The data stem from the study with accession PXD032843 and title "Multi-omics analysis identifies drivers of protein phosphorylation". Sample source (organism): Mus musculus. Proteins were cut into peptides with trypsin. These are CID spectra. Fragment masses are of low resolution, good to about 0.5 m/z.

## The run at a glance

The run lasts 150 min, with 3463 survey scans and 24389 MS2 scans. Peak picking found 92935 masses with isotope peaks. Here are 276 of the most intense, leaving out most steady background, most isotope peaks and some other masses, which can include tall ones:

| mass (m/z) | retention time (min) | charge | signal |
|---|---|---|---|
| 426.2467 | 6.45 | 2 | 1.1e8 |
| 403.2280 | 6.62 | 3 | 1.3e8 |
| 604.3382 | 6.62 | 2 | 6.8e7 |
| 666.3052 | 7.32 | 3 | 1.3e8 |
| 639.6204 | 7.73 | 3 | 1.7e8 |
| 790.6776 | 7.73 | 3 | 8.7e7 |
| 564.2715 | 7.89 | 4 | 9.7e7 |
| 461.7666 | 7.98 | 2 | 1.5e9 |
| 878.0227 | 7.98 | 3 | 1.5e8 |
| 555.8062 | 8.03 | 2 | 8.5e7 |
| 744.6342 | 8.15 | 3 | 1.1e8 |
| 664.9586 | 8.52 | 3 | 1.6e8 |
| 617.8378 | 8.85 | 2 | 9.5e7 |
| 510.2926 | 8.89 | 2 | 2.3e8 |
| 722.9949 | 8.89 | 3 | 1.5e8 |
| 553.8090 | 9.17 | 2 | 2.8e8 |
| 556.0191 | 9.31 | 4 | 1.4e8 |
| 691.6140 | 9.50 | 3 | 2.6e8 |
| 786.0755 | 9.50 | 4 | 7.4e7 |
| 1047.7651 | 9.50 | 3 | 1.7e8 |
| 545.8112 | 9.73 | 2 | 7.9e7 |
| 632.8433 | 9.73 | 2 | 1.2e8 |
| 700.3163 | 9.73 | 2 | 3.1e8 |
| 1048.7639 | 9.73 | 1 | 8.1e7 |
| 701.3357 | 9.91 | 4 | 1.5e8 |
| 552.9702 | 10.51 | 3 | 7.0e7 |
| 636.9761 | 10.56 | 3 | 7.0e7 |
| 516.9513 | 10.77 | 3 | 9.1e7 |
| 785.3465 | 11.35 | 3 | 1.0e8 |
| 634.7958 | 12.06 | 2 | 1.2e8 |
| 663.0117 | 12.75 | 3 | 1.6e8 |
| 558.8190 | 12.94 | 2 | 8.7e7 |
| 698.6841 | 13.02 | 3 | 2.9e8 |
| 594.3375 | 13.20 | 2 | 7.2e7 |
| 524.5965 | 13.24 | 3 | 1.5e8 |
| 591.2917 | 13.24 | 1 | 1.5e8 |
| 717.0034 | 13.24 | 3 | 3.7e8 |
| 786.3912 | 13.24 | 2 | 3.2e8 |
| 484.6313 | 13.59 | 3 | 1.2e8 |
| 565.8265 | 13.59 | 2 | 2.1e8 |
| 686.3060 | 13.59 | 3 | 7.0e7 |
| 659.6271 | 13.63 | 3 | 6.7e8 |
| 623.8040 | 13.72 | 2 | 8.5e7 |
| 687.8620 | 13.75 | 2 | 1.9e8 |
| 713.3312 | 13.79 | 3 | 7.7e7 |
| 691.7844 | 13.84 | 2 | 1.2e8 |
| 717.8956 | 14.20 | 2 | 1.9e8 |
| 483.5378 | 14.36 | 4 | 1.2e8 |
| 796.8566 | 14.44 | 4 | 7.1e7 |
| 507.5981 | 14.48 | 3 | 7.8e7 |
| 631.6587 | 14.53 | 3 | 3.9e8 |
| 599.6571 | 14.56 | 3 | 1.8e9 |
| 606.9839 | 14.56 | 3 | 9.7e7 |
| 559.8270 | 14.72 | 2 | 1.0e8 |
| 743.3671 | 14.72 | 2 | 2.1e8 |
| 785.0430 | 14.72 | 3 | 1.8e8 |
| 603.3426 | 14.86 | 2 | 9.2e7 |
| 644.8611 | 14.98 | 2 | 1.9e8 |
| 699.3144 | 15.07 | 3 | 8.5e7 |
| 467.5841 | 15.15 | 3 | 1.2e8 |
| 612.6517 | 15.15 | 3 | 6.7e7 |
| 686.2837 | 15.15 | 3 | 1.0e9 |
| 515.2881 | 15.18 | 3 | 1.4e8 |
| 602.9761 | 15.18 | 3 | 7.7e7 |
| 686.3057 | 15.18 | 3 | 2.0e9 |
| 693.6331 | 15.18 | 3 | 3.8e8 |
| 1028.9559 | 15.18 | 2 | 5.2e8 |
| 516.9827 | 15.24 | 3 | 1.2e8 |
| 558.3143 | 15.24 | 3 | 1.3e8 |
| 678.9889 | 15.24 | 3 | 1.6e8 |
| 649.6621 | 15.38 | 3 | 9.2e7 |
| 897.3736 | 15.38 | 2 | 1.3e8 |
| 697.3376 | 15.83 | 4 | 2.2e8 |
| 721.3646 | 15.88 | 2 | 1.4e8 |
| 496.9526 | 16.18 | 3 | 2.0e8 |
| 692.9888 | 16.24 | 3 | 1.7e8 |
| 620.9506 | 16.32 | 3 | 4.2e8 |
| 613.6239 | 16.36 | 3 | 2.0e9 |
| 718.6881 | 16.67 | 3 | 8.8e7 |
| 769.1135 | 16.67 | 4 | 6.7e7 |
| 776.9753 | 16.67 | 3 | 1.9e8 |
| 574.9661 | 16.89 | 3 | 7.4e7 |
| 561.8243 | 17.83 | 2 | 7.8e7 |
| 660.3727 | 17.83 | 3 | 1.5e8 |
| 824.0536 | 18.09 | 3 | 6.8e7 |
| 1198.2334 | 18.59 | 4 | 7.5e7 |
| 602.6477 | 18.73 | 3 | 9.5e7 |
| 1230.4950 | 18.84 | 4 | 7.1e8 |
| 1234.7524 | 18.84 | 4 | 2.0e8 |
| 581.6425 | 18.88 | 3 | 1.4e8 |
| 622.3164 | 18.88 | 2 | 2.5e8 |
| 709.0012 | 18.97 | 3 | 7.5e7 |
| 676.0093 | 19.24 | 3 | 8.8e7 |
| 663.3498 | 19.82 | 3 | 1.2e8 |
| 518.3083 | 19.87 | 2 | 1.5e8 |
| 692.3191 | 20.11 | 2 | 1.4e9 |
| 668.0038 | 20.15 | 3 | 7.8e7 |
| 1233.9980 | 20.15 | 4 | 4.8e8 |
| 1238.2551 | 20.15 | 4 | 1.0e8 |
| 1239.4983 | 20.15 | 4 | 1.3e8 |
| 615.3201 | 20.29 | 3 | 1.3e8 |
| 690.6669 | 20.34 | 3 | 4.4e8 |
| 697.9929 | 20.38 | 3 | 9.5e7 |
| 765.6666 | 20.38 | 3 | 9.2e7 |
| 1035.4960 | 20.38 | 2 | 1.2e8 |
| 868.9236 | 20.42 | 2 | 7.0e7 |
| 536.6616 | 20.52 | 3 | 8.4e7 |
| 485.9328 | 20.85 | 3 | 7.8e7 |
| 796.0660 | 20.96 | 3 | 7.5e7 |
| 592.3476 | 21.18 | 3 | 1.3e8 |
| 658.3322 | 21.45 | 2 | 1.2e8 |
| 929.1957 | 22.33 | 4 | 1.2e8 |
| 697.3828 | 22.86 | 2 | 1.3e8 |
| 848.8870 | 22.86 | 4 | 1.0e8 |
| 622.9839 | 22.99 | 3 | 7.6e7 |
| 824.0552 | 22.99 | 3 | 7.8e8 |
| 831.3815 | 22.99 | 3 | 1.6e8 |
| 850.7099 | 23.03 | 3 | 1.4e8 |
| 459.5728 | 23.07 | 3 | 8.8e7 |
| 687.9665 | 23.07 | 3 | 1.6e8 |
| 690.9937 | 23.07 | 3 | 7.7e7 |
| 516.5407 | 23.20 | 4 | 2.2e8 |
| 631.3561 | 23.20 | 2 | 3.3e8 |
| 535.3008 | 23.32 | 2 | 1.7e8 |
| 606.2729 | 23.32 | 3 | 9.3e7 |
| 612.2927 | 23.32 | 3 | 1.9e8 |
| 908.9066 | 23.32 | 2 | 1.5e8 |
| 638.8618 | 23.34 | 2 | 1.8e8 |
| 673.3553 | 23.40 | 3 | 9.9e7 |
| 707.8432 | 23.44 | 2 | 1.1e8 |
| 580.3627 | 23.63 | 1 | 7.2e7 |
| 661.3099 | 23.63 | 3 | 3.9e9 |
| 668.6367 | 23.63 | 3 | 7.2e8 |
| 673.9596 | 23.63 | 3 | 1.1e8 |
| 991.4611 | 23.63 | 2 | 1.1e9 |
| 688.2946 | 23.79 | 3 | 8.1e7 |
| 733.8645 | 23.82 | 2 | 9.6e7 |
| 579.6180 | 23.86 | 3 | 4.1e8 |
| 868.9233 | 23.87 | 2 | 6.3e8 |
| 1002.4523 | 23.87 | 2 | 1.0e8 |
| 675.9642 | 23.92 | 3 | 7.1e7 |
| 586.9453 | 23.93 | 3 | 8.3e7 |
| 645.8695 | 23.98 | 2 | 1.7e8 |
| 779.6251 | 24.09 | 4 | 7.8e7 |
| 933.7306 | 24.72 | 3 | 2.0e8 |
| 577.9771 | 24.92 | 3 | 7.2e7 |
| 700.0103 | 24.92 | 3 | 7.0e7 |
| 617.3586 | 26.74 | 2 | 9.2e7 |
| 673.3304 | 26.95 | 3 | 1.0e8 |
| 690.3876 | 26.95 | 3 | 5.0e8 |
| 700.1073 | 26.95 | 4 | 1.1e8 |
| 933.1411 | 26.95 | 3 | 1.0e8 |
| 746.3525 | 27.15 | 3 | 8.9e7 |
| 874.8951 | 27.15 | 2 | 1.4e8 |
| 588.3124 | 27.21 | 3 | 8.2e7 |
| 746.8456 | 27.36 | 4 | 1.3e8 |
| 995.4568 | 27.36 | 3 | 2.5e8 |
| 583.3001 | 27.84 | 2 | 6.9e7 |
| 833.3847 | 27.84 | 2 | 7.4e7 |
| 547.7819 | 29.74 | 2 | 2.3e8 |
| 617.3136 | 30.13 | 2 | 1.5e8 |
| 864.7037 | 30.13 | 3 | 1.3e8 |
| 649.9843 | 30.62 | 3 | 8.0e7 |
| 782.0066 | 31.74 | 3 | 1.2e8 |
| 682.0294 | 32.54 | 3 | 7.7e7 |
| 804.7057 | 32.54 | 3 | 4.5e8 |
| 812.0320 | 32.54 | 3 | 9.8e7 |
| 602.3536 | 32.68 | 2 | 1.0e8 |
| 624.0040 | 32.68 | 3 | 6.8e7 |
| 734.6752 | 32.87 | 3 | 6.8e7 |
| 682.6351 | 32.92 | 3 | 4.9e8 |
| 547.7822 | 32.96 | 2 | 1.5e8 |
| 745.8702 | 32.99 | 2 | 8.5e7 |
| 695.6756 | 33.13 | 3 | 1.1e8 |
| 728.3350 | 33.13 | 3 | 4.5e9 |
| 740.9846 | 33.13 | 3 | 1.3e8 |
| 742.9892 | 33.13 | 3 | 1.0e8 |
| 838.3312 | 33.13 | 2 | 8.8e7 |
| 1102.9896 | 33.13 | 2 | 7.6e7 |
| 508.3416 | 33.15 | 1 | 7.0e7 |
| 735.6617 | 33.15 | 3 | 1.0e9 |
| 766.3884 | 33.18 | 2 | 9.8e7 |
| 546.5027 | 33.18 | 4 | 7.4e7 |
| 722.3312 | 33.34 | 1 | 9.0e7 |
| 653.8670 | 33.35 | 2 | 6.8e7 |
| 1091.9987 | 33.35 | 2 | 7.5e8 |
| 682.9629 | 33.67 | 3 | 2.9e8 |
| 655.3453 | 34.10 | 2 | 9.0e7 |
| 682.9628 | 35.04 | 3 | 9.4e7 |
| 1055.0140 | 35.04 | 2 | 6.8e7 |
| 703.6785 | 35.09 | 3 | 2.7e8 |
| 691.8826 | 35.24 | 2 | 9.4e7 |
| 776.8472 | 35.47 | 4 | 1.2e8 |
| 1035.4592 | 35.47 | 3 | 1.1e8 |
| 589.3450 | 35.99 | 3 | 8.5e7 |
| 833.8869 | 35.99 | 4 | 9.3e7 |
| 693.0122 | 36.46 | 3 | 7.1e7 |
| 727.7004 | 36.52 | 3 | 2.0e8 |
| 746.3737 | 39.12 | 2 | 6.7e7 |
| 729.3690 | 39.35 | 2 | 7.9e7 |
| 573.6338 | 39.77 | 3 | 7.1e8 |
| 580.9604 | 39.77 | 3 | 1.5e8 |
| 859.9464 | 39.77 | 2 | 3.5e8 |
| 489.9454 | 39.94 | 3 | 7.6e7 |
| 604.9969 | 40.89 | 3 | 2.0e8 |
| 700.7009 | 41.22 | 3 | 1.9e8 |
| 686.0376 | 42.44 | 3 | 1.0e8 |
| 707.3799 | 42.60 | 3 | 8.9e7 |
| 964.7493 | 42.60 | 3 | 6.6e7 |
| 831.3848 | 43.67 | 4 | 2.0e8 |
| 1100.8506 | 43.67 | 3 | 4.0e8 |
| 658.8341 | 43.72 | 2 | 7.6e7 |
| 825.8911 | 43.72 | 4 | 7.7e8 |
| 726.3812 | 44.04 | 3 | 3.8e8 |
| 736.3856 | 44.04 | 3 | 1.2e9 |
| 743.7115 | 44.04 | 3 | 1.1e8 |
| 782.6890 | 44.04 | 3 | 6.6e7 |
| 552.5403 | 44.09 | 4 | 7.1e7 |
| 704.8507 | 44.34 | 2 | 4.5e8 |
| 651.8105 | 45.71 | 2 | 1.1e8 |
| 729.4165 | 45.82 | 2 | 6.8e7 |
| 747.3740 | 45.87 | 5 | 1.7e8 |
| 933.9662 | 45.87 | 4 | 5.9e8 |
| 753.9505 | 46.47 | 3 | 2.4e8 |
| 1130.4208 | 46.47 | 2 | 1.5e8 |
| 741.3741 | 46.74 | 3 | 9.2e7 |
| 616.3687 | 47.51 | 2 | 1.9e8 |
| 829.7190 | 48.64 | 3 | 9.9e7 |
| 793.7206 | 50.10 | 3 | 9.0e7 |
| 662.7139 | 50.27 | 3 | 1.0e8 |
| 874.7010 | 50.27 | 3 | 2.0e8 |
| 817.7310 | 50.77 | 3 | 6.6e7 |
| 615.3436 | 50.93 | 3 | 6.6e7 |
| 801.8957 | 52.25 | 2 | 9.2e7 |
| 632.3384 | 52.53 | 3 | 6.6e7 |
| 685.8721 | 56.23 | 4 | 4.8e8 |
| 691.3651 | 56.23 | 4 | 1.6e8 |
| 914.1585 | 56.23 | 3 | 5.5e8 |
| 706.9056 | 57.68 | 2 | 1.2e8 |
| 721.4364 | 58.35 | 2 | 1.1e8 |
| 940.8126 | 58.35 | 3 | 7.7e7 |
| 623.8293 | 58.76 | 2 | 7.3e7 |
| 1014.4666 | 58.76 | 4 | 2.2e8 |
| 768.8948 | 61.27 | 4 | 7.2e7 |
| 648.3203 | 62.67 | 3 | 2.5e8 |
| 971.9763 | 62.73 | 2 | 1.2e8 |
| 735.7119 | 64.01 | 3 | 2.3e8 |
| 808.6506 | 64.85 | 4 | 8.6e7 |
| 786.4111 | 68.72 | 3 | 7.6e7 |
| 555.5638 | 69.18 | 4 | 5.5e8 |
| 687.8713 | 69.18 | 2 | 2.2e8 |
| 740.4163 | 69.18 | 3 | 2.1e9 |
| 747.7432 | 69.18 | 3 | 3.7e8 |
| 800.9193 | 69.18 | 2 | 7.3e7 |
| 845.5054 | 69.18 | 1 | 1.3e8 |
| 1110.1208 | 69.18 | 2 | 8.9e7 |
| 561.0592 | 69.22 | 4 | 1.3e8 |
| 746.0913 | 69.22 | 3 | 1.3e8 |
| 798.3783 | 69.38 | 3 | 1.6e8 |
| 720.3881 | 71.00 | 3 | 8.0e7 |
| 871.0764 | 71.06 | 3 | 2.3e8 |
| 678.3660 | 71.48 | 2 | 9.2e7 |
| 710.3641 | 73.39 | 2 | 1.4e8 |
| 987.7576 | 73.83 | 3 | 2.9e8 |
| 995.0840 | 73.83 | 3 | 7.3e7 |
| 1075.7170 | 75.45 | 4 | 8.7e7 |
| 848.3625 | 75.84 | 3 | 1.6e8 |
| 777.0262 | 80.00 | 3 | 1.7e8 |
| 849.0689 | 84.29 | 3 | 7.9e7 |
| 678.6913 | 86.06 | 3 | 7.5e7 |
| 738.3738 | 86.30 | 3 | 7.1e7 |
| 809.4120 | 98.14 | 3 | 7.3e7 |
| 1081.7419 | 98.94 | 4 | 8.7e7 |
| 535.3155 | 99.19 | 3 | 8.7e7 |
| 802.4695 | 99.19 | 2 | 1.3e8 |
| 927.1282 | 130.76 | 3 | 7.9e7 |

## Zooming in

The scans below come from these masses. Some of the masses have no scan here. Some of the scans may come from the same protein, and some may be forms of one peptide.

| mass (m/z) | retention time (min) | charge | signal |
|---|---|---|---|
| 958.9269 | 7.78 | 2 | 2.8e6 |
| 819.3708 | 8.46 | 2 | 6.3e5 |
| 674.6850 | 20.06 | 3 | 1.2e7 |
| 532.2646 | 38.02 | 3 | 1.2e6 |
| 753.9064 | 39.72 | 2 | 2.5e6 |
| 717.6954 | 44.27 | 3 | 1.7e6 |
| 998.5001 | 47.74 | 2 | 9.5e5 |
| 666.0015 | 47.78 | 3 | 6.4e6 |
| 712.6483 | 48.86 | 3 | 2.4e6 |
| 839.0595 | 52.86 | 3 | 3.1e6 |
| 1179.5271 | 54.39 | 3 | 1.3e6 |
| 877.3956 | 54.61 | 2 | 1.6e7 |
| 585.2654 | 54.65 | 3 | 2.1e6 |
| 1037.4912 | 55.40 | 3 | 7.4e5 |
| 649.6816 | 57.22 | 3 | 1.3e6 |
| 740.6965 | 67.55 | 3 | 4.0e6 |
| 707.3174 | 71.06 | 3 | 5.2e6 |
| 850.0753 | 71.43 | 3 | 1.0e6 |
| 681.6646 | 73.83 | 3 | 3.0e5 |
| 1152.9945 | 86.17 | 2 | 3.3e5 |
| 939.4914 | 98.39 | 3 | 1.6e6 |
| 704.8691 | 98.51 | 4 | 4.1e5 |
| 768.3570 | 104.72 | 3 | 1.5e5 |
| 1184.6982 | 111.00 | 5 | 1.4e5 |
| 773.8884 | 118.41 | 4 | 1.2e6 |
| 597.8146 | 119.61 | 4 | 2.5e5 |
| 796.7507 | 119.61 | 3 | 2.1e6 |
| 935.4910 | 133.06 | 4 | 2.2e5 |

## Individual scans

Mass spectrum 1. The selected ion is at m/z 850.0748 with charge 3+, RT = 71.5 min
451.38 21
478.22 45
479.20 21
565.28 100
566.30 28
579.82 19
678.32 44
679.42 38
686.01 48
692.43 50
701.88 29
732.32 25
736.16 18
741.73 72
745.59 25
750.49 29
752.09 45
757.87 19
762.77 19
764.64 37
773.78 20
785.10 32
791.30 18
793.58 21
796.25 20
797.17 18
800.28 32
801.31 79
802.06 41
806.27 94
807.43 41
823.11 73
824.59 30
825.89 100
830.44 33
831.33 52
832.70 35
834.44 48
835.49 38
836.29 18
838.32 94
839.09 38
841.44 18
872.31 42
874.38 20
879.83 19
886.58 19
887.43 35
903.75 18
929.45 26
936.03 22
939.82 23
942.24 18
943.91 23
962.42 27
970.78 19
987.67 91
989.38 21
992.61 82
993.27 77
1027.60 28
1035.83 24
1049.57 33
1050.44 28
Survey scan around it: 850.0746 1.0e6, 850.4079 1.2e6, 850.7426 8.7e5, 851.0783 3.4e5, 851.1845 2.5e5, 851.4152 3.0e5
Explained peaks:
478.22: y4
565.28: y5 +S
678.32: y6 +L
806.27: y7 +Q
962.42: y9 +GV
1049.57: y10 +S
838.32: y15 2+
987.67: b7
686.01: b10 2+ +S(ph)DT
750.49: b11 2+ +E
936.03: b15 2+
992.61: b16 2+ +L
732.32: y14-H3PO4 2+ or b4
566.30: y5 iso1
807.43: y7 iso1
What it could be:
- (tmtpro)-DLAQAALS(ph)DTESGVQLSSSER (prob. 0.70)
- (tmtpro)-DLAQAALSDT(ph)ESGVQLSSSER (prob. 0.25)
- (tmtpro)-DLAQAALSDTES(ph)GVQLSSSER (prob. 0.05)
The site of the modification is ambiguous.

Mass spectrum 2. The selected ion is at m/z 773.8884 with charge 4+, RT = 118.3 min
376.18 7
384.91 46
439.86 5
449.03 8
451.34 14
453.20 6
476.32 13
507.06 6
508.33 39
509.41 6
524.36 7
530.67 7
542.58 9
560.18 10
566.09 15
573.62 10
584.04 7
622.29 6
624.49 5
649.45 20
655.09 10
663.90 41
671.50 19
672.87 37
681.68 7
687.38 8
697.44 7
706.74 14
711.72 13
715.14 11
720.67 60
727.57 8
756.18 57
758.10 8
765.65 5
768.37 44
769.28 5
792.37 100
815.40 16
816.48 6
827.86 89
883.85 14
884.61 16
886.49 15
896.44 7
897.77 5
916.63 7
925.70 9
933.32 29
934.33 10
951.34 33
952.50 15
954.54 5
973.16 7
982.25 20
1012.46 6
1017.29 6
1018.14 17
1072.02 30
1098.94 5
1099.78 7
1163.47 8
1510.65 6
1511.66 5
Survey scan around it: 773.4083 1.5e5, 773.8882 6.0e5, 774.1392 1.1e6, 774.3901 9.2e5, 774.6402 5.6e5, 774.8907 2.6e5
Explained peaks:
451.34: y1 +K(tmtpro)
508.33: y2 +G
768.37: y4 +PY
384.91: y4 2+
896.44: y5 +Q
566.09: y7 2+ +AY
792.37: y11 2+
827.86: y12 2+ +A
883.85: y13 2+ +I
1072.02: y16 2+ +PDY
951.34: b5
1163.47: b7 +PD
663.90: b8 2+ +Y
1510.65: b10 +IA
756.18: b10 2+
925.70: b13 2+ +PEI
982.25: b14 2+ +I
1098.94: b16 2+ +AY
706.74: b10-H3PO4 2+
916.63: b13-H2O 2+
973.16: b14-H2O 2+
671.50: y3 or b9-H3PO4 2+
933.32: b5-H2O or b14-H3PO4 2+
509.41: y2 iso1
769.28: y4 iso1
952.50: b5 iso1
1511.66: b10 iso1
What it could be:
- (tmtpro)-TFC(cam)GT(ph)PDYIAPEIIAYQPYGK(tmtpro) (prob. 0.65)
- (tmtpro)-T(ph)FC(cam)GTPDYIAPEIIAYQPYGK(tmtpro) (prob. 0.35)
The site of the modification is ambiguous.

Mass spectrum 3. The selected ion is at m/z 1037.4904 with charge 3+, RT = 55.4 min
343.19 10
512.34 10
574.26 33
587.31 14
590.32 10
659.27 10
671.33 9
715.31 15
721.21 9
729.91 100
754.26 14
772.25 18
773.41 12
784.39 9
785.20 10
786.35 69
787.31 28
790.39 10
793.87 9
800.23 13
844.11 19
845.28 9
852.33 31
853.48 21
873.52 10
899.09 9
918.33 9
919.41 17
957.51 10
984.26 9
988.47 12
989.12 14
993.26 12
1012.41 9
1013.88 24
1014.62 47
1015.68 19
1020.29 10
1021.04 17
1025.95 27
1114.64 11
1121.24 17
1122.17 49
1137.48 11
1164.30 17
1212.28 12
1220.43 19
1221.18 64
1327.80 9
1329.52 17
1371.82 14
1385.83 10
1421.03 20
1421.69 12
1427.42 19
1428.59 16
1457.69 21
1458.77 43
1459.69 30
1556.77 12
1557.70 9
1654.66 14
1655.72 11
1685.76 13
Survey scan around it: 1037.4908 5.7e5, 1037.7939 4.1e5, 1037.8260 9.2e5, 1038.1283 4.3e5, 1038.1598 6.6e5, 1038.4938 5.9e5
Explained peaks:
512.34: y4
659.27: y5 +F
790.39: y6 +M
918.33: y8 +GA
1457.69: y14
793.87: y15 2+ +E
1121.24: y22 2+
1137.48: b8
574.26: b3-H3PO4
671.33: b4-H3PO4
852.33: b5-H2O
919.41: b17-H3PO4 2+
853.48: b5-H2O iso1
What it could be:
- (tmtpro)-AES(ph)PTPGLTQGTEPGAGQEGAMFVHTR (prob. 0.85)

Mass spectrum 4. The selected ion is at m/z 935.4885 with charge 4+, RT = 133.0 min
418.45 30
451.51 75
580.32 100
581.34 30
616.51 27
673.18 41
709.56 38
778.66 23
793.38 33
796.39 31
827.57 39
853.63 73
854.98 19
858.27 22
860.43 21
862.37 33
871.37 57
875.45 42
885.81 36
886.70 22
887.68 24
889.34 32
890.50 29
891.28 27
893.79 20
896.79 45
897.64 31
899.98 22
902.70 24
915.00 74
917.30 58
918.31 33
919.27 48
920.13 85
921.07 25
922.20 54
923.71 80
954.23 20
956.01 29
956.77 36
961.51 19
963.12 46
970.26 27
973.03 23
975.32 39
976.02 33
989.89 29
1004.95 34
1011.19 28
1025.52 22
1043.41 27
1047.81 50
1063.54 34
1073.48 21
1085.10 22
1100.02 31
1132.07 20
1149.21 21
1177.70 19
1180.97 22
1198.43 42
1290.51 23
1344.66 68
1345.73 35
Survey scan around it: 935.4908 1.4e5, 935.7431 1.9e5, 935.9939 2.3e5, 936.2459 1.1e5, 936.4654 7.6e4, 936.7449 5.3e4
Explained peaks:
451.51: y1 +K(tmtpro)
580.32: y2 +E
709.56: y3 +E
796.39: y4 +S
853.63: y5 +G
1025.52: y7 +AT
915.00: y16 2+
1043.41: y19 2+ +SAV
1198.43: y22 2+ +PLV
1290.51: y24 2+ +AL
418.45: b1 +(tmtpro)-L
1063.54: b7
616.51: b9 2+ +PA
1100.02: b19 2+
1047.81: b18-H2O 2+
1344.66: b10 or b26-H3PO4 2+
581.34: y2 iso1
What it could be:
- (tmtpro)-LPS(ph)PLGNPALPLVSAVSNSSQGATAATGSEEK(tmtpro) (prob. 0.90)

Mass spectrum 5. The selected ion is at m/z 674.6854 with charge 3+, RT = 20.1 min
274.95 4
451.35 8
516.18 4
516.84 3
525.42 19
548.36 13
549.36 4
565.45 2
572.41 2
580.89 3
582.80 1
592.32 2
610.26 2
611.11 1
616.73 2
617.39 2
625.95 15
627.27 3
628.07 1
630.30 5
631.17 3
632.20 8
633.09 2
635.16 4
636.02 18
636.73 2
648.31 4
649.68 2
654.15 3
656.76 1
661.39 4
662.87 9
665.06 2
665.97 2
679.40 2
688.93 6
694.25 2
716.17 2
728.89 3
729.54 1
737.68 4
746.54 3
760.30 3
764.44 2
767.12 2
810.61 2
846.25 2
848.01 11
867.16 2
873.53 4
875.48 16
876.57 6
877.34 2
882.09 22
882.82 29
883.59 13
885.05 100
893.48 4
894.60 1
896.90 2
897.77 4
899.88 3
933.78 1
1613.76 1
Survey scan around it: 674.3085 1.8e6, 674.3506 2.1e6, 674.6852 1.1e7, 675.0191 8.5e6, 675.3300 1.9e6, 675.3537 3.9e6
Explained peaks:
451.35: y1 +K(tmtpro)
548.36: y2 +P
274.95: y2 2+
764.44: y4 +ES
893.48: y5 +E
525.42: y6 2+ +R
632.20: y8 2+ +VD
592.32: b3 +(tmtpro)-STV
565.45: b7 2+
694.25: b9 2+ +EE
617.39: y3-H2O
746.54: y4-H2O
661.39: b4-H3PO4
760.30: b5-H3PO4
580.89: b8-H3PO4 2+
688.93: b10-H3PO4 2+
728.89: b10-H2O 2+
875.48: b6-H3PO4 or y5-H2O
549.36: y2 iso1
894.60: y5 iso1
What it could be:
- (tmtpro)-STVS(ph)VDREESPK(tmtpro) (prob. 0.95)

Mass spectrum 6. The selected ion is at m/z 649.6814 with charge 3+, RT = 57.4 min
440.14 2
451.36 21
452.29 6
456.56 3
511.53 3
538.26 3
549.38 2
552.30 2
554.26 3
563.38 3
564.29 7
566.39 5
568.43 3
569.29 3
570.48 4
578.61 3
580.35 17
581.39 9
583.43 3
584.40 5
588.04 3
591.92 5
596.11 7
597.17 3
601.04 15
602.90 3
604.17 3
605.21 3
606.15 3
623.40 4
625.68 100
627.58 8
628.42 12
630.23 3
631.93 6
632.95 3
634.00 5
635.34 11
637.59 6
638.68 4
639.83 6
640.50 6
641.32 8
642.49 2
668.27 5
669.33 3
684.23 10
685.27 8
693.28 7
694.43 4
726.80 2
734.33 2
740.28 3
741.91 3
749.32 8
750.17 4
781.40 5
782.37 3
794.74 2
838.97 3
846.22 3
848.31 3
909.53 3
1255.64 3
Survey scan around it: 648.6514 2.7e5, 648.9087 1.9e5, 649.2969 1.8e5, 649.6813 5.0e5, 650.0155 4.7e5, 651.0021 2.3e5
Explained peaks:
451.36: y1 +K(tmtpro)
580.35: y2 +E
569.29: b2 +(tmtpro)-S(ph)P
668.27: b3 +V
781.40: b4 +L
909.53: b5 +Q
627.58: b8 2+ +DTE
684.23: b9 2+ +I
749.32: b10 2+ +E
635.34: b9-H3PO4 2+
452.29: y1 iso1
What it could be:
- (tmtpro)-S(ph)PVLQDTEIEK(tmtpro) (prob. 0.99)

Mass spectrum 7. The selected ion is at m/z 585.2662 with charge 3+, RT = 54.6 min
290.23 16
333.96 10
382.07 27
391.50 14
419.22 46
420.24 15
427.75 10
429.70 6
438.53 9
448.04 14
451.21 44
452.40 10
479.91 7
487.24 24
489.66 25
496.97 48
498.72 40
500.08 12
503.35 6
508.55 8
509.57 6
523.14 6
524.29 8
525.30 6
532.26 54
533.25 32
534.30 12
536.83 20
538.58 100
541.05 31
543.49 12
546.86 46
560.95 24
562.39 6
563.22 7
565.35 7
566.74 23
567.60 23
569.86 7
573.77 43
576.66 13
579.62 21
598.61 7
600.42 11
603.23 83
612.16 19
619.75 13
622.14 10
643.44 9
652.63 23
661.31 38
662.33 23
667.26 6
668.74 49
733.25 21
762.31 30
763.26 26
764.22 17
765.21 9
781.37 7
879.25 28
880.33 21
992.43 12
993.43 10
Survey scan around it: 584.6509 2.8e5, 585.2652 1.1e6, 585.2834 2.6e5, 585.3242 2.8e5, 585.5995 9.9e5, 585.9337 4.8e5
Explained peaks:
290.23: y2 +DR
419.22: y3 +E
532.26: y4 +L
661.31: y5 +E
762.31: y6 +T
438.53: y7 2+ +L
879.25: b4
992.43: b5 +L
496.97: b5 2+
668.74: b8 2+ +TEL
498.72: b6-H3PO4 2+
563.22: b7-H3PO4 2+
420.24: y3 iso1
993.43: b5 iso1
What it could be:
- (tmtpro)-S(ph)YEDLTELEDR (prob. 0.95)
- (tmtpro)-SY(ph)EDLTELEDR (prob. 0.05)
The site of the modification is ambiguous.

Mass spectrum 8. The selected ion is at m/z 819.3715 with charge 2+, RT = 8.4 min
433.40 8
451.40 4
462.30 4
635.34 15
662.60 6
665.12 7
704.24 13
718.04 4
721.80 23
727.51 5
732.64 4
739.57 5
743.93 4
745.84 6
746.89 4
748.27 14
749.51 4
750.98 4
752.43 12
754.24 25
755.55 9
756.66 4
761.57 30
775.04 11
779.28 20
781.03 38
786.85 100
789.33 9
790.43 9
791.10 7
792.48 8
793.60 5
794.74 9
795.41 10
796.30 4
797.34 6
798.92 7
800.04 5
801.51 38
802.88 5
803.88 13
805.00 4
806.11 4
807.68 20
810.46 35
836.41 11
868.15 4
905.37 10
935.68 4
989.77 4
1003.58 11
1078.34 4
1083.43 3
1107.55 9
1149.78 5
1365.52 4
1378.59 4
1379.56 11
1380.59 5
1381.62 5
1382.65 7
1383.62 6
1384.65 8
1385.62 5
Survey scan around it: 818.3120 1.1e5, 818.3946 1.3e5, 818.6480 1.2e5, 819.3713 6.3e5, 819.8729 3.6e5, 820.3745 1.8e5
Explained peaks:
462.30: y4
836.41: y8
1003.58: y9 +S(ph)
433.40: b1 +(tmtpro)-Q
635.34: b3 +SD
905.37: y9-H3PO4
1107.55: y11-H3PO4
704.24: b4-H3PO4
1078.34: b8-H3PO4
1365.52: b11-H3PO4
810.46: prec-H2O 2+
What it could be:
- (tmtpro)-QSDS(ph)SSSLASER (prob. 0.80)
- (tmtpro)-QSDSSS(ph)SLASER (prob. 0.10)
- (tmtpro)-QSDSS(ph)SSLASER (prob. 0.05)
The site of the modification is ambiguous.

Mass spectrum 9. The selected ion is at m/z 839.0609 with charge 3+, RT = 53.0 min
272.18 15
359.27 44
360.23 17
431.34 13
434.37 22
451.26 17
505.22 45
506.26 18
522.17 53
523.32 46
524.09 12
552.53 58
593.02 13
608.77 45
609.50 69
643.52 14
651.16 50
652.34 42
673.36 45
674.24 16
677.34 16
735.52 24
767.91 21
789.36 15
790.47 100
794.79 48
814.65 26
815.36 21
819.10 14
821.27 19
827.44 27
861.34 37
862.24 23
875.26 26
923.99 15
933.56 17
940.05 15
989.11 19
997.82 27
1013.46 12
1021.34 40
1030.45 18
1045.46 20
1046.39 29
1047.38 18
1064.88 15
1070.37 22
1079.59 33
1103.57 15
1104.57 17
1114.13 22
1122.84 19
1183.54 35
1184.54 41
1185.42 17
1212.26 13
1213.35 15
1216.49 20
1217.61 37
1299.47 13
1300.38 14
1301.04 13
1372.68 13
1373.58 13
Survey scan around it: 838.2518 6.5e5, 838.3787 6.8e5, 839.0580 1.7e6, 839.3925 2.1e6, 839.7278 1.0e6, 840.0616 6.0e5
Explained peaks:
272.18: y2 +PR
359.27: y3 +S
522.17: y4 +Y
651.16: y5 +E
861.34: y7 +PL
431.34: y7 2+
1045.46: y9 +PS
1299.47: y11 +SS(ph)
821.27: y15 2+
505.22: b2 +(tmtpro)-EA
673.36: b4 +PA
1046.39: b9
1103.57: b10 +G
1216.49: b11 +L
608.77: b11 2+
1372.68: b13-H3PO4
827.44: b16-H3PO4 2+
923.99: b17-H2O 2+
1030.45: b19-H3PO4 2+
735.52: b14-H3PO4 2+ or y13 2+
506.26: b2 iso1
674.24: b4 iso1
862.24: y7 iso1
1047.38: b9 iso1
1373.58: b13-H3PO4 iso1
What it could be:
- (tmtpro)-EAPAGGSGDGLSS(ph)PSPLEYSPR (prob. 0.75)
- (tmtpro)-EAPAGGSGDGLSSPS(ph)PLEYSPR (prob. 0.15)
The site of the modification is ambiguous.

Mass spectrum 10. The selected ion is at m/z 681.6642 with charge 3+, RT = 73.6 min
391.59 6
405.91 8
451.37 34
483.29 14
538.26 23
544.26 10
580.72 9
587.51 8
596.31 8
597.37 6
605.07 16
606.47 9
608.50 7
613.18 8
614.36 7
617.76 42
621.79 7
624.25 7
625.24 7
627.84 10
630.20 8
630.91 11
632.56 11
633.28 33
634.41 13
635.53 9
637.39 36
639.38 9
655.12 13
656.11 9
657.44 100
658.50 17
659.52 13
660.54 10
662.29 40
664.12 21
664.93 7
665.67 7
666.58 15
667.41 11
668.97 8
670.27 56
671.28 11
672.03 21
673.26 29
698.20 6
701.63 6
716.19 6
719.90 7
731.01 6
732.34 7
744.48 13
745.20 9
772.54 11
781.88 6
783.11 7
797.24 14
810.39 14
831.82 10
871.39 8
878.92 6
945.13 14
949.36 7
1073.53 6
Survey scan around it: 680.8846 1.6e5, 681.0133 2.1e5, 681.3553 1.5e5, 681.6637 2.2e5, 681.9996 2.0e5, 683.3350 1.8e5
Explained peaks:
483.29: y4
596.31: y5 +L
871.39: y8 +SST
1073.53: y10 +SD
617.76: y11 2+ +C(cam)
701.63: y13 2+ +PA
810.39: b5
544.26: b3-H3PO4
624.25: b3-H2O
878.92: b14-H2O 2+
What it could be:
- (tmtpro)-GLS(ph)PAC(cam)SDSSTLTLIH (prob. 0.45)

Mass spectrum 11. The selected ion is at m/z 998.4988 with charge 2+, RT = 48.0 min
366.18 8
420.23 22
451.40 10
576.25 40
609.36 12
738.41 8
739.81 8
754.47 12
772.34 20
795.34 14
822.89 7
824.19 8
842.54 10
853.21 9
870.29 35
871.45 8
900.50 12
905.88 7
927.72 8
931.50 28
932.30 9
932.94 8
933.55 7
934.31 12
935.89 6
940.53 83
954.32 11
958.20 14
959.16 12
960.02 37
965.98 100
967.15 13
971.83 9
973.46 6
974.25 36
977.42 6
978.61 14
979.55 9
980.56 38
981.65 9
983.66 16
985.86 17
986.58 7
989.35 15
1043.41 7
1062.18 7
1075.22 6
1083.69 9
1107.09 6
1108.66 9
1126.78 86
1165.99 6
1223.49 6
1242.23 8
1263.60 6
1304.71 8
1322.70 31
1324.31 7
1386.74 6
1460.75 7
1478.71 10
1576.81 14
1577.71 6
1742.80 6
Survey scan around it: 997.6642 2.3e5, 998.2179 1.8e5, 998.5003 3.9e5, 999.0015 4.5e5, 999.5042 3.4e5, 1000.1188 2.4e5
Explained peaks:
451.40: y1 +K(tmtpro)
609.36: y3 +GT
738.41: y4 +E
795.34: y5 +G
1126.78: y8 +PSF
1322.70: y10 +PV
1576.81: y12 +SS(ph)
420.23: b1 +(tmtpro)-D
870.29: b5
1108.66: y8-H2O
1304.71: y10-H2O
1478.71: y12-H3PO4
739.81: y12-H3PO4 2+
576.25: b3-H3PO4
772.34: b5-H3PO4
842.54: a5
989.35: prec-H2O 2+
871.45: b5 iso1
1577.71: y12 iso1
What it could be:
- (tmtpro)-DSS(ph)PVPSFGEGTK(tmtpro) (prob. 0.85)
- (tmtpro)-DS(ph)SPVPSFGEGTK(tmtpro) (prob. 0.10)
The site of the modification is ambiguous.

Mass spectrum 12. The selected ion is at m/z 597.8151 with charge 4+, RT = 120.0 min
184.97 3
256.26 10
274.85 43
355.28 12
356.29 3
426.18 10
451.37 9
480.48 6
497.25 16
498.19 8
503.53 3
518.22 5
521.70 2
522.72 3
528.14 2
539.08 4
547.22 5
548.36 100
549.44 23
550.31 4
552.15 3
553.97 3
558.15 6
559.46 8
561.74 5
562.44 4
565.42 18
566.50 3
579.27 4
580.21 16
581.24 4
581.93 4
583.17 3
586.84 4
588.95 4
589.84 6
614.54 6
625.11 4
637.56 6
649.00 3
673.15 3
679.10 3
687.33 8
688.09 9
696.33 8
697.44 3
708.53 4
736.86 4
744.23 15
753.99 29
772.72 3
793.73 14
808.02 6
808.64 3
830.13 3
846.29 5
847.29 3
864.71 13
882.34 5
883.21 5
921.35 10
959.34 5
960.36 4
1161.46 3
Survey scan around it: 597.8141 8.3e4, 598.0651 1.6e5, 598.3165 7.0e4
Explained peaks:
451.37: y1 +K(tmtpro)
548.36: y2 +P
274.85: y2 2+
565.42: y7 2+
753.99: y10 2+ +PLS(ph)
256.26: b3 +(ac)-AAA
355.28: b4 +V
426.18: b5 +A
497.25: b6 +A
696.33: b9 +AGA
808.02: b17 2+
864.71: b18 2+ +L
921.35: b19 2+ +L
356.29: b4 iso1
549.44: y2 iso1
697.44: b9 iso1
What it could be:
- (ac)-AAAVAAAGAGEPLS(ph)PEELLPK(tmtpro) (prob. 0.99)

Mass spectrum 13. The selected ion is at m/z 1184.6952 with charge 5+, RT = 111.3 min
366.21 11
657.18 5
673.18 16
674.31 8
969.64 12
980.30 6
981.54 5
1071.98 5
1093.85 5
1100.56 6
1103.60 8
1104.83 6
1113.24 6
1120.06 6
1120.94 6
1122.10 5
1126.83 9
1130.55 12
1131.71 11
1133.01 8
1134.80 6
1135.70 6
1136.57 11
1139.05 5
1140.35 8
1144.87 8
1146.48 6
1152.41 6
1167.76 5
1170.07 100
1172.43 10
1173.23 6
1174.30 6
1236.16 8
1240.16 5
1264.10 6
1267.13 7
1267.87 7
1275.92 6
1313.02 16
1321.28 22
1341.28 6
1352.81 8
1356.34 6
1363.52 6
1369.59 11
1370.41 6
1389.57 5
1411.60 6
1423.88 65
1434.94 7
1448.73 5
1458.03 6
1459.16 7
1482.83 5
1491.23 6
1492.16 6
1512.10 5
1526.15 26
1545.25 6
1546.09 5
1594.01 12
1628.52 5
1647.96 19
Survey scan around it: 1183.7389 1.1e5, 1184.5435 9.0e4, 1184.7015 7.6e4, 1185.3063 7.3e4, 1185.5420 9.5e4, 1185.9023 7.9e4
Explained peaks: -
What it could be: no confident match

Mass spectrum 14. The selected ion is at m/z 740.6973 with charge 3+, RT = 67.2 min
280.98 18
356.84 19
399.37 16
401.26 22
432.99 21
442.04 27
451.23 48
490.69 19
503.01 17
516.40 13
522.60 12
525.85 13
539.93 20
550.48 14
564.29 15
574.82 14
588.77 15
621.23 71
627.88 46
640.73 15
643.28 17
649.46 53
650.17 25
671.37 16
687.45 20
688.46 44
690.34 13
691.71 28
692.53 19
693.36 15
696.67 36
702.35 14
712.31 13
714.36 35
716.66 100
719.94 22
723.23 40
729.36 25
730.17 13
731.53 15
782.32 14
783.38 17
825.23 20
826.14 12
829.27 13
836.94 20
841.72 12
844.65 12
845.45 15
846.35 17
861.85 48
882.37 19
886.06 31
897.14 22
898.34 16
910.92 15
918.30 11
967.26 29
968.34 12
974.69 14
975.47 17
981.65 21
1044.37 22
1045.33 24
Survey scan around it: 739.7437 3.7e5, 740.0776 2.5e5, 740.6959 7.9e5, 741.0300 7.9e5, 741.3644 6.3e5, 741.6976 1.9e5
Explained peaks:
401.26: y3 +LLR
782.32: y6 +HED
897.14: y7 +D
1044.37: y8 +F
522.60: y8 2+
621.23: y10 2+ +PV
649.46: y11 2+ +G
846.35: y14 2+ +NS(ph)L
442.04: b1 +(tmtpro)-H
643.28: b3 +SN
588.77: b8 2+
719.94: b10 2+ +FD
712.31: b4-H3PO4
825.23: b5-H3PO4
882.37: b6-H3PO4
539.93: b8-H3PO4 2+
861.85: b13-H3PO4 2+
490.69: b6 2+ or b7-H3PO4 2+
826.14: b5-H3PO4 iso1
898.34: y7 iso1
What it could be:
- (tmtpro)-HSNS(ph)LGPVFDHEDLLR (prob. 0.65)
- (tmtpro)-HS(ph)NSLGPVFDHEDLLR (prob. 0.35)
The site of the modification is ambiguous.

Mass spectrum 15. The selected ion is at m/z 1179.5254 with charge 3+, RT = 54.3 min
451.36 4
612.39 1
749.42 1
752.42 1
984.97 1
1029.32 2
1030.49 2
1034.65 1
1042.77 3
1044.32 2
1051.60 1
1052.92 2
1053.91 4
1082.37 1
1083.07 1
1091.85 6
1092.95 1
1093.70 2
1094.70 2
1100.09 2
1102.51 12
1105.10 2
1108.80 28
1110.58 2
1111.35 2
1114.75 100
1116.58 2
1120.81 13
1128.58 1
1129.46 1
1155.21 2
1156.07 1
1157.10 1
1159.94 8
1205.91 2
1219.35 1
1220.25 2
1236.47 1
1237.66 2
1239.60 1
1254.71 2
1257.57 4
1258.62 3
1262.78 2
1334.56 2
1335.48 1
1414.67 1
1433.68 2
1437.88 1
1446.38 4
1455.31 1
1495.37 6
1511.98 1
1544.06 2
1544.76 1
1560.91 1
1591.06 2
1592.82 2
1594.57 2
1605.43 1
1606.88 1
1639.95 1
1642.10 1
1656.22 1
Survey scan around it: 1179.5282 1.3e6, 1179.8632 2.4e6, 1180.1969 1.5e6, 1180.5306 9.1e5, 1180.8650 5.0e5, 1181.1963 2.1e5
Explained peaks:
451.36: y1 +K(tmtpro)
1257.57: y7
1102.51: y15 2+
1159.94: y16 2+ +D
1254.71: b19 2+
1052.92: y15-H3PO4 2+
1091.85: b17-H3PO4 2+
1205.91: b19-H3PO4 2+
1258.62: y7 iso1
What it could be:
- (tmtpro)-IGHHS(ph)TSDDSSAYRS(ph)VDEVNYWDK(tmtpro) (prob. 0.15)
- (tmtpro)-IGHHS(ph)TSDDSS(ph)AYRSVDEVNYWDK(tmtpro) (prob. 0.15)
- (tmtpro)-IGHHS(ph)TSDDS(ph)SAYRSVDEVNYWDK(tmtpro) (prob. 0.15)
- (tmtpro)-IGHHSTS(ph)DDSSAYRS(ph)VDEVNYWDK(tmtpro) (prob. 0.10)
The site of the modification is ambiguous.

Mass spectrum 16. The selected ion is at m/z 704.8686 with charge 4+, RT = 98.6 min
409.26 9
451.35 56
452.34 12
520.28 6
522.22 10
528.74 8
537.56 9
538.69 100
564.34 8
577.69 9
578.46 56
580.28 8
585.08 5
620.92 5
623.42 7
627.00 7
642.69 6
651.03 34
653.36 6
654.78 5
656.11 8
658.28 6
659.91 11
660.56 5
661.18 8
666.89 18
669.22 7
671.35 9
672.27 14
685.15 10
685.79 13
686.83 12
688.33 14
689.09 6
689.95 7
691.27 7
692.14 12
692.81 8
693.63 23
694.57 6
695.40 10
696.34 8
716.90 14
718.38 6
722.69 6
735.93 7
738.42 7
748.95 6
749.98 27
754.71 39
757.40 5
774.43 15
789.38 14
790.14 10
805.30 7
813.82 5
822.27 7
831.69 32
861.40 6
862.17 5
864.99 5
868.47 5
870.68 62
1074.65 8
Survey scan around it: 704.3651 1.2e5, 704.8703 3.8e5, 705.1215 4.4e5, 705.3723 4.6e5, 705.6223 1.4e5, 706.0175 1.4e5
Explained peaks:
451.35: y1 +K(tmtpro)
738.42: y4 +SLS
659.91: y9 2+
774.43: y11 2+ +EV
831.69: y12 2+ +D
564.34: b3 +(tmtpro)-ATS
578.46: b8 2+
749.98: b11 2+ +DEV
870.68: b13 2+ +QI
1074.65: b17-H2O 2+
452.34: y1 iso1
What it could be:
- (tmtpro)-ATSPS(ph)NNVDEVQIPEISLSK(tmtpro) (prob. 0.50)
- (tmtpro)-ATS(ph)PSNNVDEVQIPEISLSK(tmtpro) (prob. 0.35)
The site of the modification is ambiguous.

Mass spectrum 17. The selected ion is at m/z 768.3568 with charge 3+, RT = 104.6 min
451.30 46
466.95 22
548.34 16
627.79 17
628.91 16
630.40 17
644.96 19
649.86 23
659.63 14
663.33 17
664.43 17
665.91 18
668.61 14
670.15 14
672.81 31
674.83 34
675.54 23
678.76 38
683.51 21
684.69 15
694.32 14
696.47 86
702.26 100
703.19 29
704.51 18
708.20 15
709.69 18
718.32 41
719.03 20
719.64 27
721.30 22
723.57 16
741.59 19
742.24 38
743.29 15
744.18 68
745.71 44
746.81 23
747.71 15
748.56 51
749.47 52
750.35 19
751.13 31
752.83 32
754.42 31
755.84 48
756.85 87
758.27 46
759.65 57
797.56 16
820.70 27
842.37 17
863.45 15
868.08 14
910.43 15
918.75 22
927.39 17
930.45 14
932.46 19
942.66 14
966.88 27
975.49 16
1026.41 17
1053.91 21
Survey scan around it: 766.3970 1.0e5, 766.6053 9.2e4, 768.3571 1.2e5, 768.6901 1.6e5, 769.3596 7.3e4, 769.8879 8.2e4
Explained peaks:
932.46: b5
674.83: b9 2+
718.32: b10 2+ +S
975.49: b15 2+
What it could be:
- (tmtpro)-SFS(ph)LLSSNQSGPC(cam)SLTAY (prob. 0.45)
- (tmtpro)-SFSLLS(ph)SNQSGPC(cam)SLTAY (prob. 0.05)
The site of the modification is ambiguous.

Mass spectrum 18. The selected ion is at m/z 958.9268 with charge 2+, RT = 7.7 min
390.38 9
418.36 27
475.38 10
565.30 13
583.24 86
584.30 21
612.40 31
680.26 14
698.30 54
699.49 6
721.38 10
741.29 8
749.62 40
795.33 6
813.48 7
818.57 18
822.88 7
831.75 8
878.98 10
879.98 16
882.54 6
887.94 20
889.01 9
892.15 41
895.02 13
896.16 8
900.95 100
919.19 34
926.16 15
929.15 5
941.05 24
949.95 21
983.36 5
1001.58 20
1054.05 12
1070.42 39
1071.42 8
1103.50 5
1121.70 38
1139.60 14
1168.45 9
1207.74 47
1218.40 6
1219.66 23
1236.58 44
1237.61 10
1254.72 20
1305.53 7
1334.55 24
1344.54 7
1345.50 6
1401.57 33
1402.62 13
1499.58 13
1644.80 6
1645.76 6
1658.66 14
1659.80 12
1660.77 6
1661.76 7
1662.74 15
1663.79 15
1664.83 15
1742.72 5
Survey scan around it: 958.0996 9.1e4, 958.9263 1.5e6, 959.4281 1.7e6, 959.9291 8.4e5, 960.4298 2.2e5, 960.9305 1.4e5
Explained peaks:
583.24: y5
698.30: y6 +D
813.48: y7 +D
1001.58: y9 +TS
1168.45: y10 +S(ph)
1305.53: y11 +H
1499.58: y13 +GH
418.36: b1 +(tmtpro)-I
475.38: b2 +G
612.40: b3 +H
749.62: b4 +H
1219.66: b8
1334.55: b9 +D
1742.72: b13
565.30: y5-H2O
680.26: y6-H2O
795.33: y7-H2O
882.54: y8-H2O
983.36: y9-H2O
1070.42: y10-H3PO4
1207.74: y11-H3PO4
1344.54: y12-H3PO4
1401.57: y13-H3PO4
818.57: b5-H3PO4
1121.70: b8-H3PO4
1236.58: b9-H3PO4
1644.80: b13-H3PO4
822.88: b13-H3PO4 2+
390.38: a1
721.38: a4
949.95: prec-H2O 2+
699.49: y6 iso1
1071.42: y10-H3PO4 iso1
1237.61: b9-H3PO4 iso1
1345.50: y12-H3PO4 iso1
1402.62: y13-H3PO4 iso1
1645.76: b13-H3PO4 iso1
What it could be:
- (tmtpro)-IGHHS(ph)TSDDSSAYR (prob. 0.65)
- (tmtpro)-IGHHSTS(ph)DDSSAYR (prob. 0.25)
- (tmtpro)-IGHHST(ph)SDDSSAYR (prob. 0.05)
The site of the modification is ambiguous.

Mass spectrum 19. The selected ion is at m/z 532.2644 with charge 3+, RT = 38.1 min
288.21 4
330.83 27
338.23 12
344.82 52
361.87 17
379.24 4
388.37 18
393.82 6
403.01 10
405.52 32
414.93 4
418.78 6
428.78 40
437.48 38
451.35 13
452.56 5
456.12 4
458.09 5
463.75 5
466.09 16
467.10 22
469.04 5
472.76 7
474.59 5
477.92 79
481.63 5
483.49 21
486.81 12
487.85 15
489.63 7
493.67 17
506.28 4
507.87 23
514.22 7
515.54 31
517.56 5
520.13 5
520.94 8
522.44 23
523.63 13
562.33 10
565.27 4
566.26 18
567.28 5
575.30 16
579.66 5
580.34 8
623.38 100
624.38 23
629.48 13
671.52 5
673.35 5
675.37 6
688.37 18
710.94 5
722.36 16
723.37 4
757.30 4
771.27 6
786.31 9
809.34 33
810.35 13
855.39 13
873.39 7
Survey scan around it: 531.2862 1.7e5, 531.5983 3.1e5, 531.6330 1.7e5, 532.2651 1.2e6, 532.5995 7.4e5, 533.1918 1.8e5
Explained peaks:
338.23: y2 +YR
566.26: y4 +EV
623.38: y5 +G
722.36: y6 +V
361.87: y6 2+
809.34: y7 +S
405.52: y7 2+
506.28: b2 +(tmtpro)-SN
673.35: b3 +S(ph)
786.31: b4 +I
873.39: b5 +S
486.81: b6 2+ +V
515.54: b7 2+ +G
629.48: b9 2+ +EV
710.94: b10 2+ +Y
575.30: b3-H3PO4
688.37: b4-H3PO4
855.39: b5-H2O
388.37: b5-H3PO4 2+
477.92: b6-H2O 2+
437.48: b5 2+ or y3
567.28: y4 iso1
624.38: y5 iso1
723.37: y6 iso1
810.35: y7 iso1
What it could be:
- (tmtpro)-SNS(ph)ISVGEVYR (prob. 0.50)
- (tmtpro)-S(ph)NSISVGEVYR (prob. 0.50)
The site of the modification is ambiguous.

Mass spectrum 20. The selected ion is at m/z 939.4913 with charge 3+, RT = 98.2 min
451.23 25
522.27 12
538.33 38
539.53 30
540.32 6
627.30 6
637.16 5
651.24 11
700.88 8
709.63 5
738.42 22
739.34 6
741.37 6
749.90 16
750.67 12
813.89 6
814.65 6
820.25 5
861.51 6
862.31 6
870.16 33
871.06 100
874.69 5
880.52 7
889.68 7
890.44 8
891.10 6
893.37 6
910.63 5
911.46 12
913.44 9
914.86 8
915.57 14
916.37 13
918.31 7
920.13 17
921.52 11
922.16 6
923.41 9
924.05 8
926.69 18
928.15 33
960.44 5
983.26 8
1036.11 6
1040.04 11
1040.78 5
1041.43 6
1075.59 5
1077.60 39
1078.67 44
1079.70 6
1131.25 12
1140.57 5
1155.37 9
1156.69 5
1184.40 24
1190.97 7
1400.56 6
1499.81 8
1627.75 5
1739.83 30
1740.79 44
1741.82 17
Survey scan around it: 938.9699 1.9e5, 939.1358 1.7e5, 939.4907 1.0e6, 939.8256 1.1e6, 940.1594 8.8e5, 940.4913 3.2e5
Explained peaks:
451.23: y1 +K(tmtpro)
538.33: y2 +S
738.42: y4 +SL
1077.60: y7 +PEI
709.63: y10 2+ +VQI
741.37: b4
1155.37: b8
749.90: b11 2+ +DEV
813.89: b12 2+ +Q
1739.83: b13 +I
1040.04: b16 2+ +PEI
651.24: b10-H3PO4 2+
1400.56: b11-H3PO4
861.51: b13-H2O 2+
1131.25: b18-H2O 2+
870.16: b14-H3PO4 2+ or b13 2+
739.34: y4 iso1
What it could be:
- (tmtpro)-ATS(ph)PSNNVDEVQIPEISLSK(tmtpro) (prob. 0.80)
- (tmtpro)-AT(ph)SPSNNVDEVQIPEISLSK(tmtpro) (prob. 0.10)
- (tmtpro)-ATSPS(ph)NNVDEVQIPEISLSK(tmtpro) (prob. 0.05)
The site of the modification is ambiguous.

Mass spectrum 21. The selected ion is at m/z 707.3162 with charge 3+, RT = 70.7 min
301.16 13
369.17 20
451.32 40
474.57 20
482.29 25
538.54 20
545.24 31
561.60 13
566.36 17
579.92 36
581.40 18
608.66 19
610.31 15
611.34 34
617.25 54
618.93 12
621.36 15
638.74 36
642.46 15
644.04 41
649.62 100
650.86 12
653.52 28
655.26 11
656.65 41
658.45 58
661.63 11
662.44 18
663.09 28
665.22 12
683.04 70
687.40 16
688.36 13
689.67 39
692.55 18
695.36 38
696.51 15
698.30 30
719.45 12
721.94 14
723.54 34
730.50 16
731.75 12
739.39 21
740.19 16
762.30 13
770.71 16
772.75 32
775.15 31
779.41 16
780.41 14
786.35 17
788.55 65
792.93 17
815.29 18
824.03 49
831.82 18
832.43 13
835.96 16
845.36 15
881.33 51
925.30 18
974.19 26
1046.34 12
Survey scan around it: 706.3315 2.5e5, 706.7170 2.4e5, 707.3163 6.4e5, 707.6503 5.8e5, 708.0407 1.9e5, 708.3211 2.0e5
Explained peaks:
369.17: y3 +GHR
482.29: y4 +L
581.40: y5 +V
610.31: y10 2+
731.75: y12 2+ +QD
788.55: y13 2+ +L
824.03: y14 2+ +A
881.33: y15 2+ +N
974.19: y16 2+ +W
545.24: b4
658.45: b5 +L
786.35: b6 +Q
618.93: y11-H3PO4 2+
683.04: y12-H3PO4 2+
775.15: y14-H3PO4 2+
621.36: b10-H3PO4 2+
649.62: b16 3+ or y16 3+
770.71: b12 2+ or b13-H3PO4 2+
What it could be:
- (ac)-MWNALQDRDS(ph)AEVLGHR (prob. 0.99)

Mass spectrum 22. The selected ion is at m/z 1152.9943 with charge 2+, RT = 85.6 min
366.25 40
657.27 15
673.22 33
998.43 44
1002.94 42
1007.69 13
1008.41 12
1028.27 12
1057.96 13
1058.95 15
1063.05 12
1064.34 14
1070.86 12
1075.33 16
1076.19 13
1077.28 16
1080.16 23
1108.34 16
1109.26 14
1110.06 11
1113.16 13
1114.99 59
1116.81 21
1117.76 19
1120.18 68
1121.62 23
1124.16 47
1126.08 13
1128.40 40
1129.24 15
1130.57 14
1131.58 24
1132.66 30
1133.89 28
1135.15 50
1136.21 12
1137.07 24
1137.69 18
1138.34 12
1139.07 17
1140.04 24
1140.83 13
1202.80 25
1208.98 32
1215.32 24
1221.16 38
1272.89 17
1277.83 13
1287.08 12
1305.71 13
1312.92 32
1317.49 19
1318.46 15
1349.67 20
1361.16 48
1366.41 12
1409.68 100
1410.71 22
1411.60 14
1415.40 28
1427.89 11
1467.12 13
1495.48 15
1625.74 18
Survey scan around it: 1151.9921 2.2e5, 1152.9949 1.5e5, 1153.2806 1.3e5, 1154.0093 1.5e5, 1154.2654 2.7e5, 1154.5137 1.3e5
Explained peaks: -
What it could be: not identified

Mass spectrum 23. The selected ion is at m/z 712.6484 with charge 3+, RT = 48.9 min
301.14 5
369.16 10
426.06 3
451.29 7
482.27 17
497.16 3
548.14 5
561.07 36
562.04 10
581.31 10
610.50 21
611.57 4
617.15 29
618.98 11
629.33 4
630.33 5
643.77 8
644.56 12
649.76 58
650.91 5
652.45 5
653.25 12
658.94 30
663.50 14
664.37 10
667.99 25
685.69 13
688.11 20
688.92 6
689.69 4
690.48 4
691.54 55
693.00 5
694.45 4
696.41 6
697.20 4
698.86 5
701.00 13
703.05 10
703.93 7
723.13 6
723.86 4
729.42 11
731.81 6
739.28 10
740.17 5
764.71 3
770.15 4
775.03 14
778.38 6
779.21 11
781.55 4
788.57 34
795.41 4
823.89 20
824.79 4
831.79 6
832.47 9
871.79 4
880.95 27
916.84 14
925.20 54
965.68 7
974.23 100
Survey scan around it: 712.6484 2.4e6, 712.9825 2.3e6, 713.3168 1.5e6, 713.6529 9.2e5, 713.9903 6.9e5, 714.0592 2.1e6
Compared with scan 21, the neutral mass is about 16.00 Da heavier. Shared peaks include scan 21's y4, y5, y10 2+, y12 2+, y13 2+, y14 2+, y15 2+ and y16 2+. Moved by the same mass: scan 21's b4 to 561.07.
Explained peaks:
369.16: y3 +GHR
482.27: y4 +L
581.31: y5 +V
781.55: y7 +AE
610.50: y10 2+ +RDS(ph)
667.99: y11 2+ +D
731.81: y12 2+ +Q
788.57: y13 2+ +L
823.89: y14 2+ +A
880.95: y15 2+ +N
974.23: y16 2+ +W
649.76: y16 3+
561.07: b4
778.38: b12 2+
618.98: y11-H3PO4 2+
658.94: y11-H2O 2+
775.03: y14-H3PO4 2+
925.20: y16-H3PO4 2+
629.33: b10-H3PO4 2+
729.42: b12-H3PO4 2+
562.04: b4 iso1
What it could be:
- (ac)-M(ox)WNALQDRDS(ph)AEVLGHR (prob. 0.99)

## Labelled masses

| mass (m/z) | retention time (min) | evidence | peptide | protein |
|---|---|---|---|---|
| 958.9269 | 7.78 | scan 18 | (tmtpro)-IGHHS(ph)TSDDSSAYR (site uncertain) | Bckdha |
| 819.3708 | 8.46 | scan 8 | (tmtpro)-QSDS(ph)SSSLASER (site uncertain) | Lrrk2 |
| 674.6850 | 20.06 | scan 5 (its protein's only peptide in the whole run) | (tmtpro)-STVS(ph)VDREESPK(tmtpro) | Slc22a4 (rests on one peptide) |
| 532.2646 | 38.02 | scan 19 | (tmtpro)-SNS(ph)ISVGEVYR (site uncertain) | Lrrk2 |
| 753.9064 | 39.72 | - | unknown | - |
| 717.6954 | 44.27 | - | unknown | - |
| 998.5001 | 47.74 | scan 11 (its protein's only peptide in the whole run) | (tmtpro)-DSS(ph)PVPSFGEGTK(tmtpro) (site uncertain) | Fam98c (rests on one peptide) |
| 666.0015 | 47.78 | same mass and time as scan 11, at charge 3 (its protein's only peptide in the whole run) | (tmtpro)-DSS(ph)PVPSFGEGTK(tmtpro) (site uncertain) | Fam98c (rests on one peptide) |
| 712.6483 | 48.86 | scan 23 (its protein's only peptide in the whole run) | (ac)-M(ox)WNALQDRDS(ph)AEVLGHR | Folh1 (rests on one peptide) |
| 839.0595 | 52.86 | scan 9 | (tmtpro)-EAPAGGSGDGLSS(ph)PSPLEYSPR (site uncertain) | Crocc |
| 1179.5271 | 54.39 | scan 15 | (tmtpro)-IGHHS(ph)TSDDSSAYRS(ph)VDEVNYWDK(tmtpro) (only a guess) | Bckdha, if the peptide is right |
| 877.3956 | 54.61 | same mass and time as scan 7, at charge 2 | (tmtpro)-S(ph)YEDLTELEDR (site uncertain) | Mon1a |
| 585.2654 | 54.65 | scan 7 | (tmtpro)-S(ph)YEDLTELEDR (site uncertain) | Mon1a |
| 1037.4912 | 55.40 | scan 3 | (tmtpro)-AES(ph)PTPGLTQGTEPGAGQEGAMFVHTR | Mon1a |
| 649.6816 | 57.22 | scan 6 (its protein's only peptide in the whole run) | (tmtpro)-S(ph)PVLQDTEIEK(tmtpro) | Rnf168 (rests on one peptide) |
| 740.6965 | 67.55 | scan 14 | (tmtpro)-HSNS(ph)LGPVFDHEDLLR (site uncertain) | Lrrk2 |
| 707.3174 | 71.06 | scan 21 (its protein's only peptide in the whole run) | (ac)-MWNALQDRDS(ph)AEVLGHR | Folh1 (rests on one peptide) |
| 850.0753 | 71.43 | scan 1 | (tmtpro)-DLAQAALS(ph)DTESGVQLSSSER (site uncertain) | Crocc |
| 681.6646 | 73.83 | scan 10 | (tmtpro)-GLS(ph)PAC(cam)SDSSTLTLIH (only a guess) | Crocc, if the peptide is right |
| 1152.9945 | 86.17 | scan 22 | unknown | - |
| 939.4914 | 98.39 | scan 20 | (tmtpro)-ATS(ph)PSNNVDEVQIPEISLSK(tmtpro) (site uncertain) | Knop1 |
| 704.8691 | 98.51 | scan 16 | (tmtpro)-ATSPS(ph)NNVDEVQIPEISLSK(tmtpro) (site uncertain) | Knop1 |
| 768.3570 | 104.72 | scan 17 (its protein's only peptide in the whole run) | (tmtpro)-SFS(ph)LLSSNQSGPC(cam)SLTAY (only a guess) | Ifngr1, if the peptide is right (rests on one peptide) |
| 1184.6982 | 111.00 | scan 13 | unknown | - |
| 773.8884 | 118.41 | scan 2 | (tmtpro)-TFC(cam)GT(ph)PDYIAPEIIAYQPYGK(tmtpro) (site uncertain) | Prkcb (or a close relative) |
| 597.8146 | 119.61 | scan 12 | (ac)-AAAVAAAGAGEPLS(ph)PEELLPK(tmtpro) | Tomm22 |
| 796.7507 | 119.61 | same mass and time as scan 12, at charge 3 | (ac)-AAAVAAAGAGEPLS(ph)PEELLPK(tmtpro) | Tomm22 |
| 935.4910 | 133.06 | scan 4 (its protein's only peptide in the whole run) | (tmtpro)-LPS(ph)PLGNPALPLVSAVSNSSQGATAATGSEEK(tmtpro) | Prdm16 (rests on one peptide) |

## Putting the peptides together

- Scans 1 and 9: 2 peptides of Rootletin (Crocc, Q8CJ40). These scans cover residues 457-477 and 1457-1478 of its 2009 residues. Scan 10 may belong here too.
- Scans 3 and 7: 2 peptides of Vacuolar fusion protein MON1 homolog A (Mon1a, Q6PDG8). These scans cover residues 29-66 of its 556 residues.
- Scans 8, 14 and 19: 3 peptides of Leucine-rich repeat serine/threonine-protein kinase 2 (Lrrk2, Q5S006). These scans cover residues 908-918, 932-947 and 970-981 of its 2527 residues.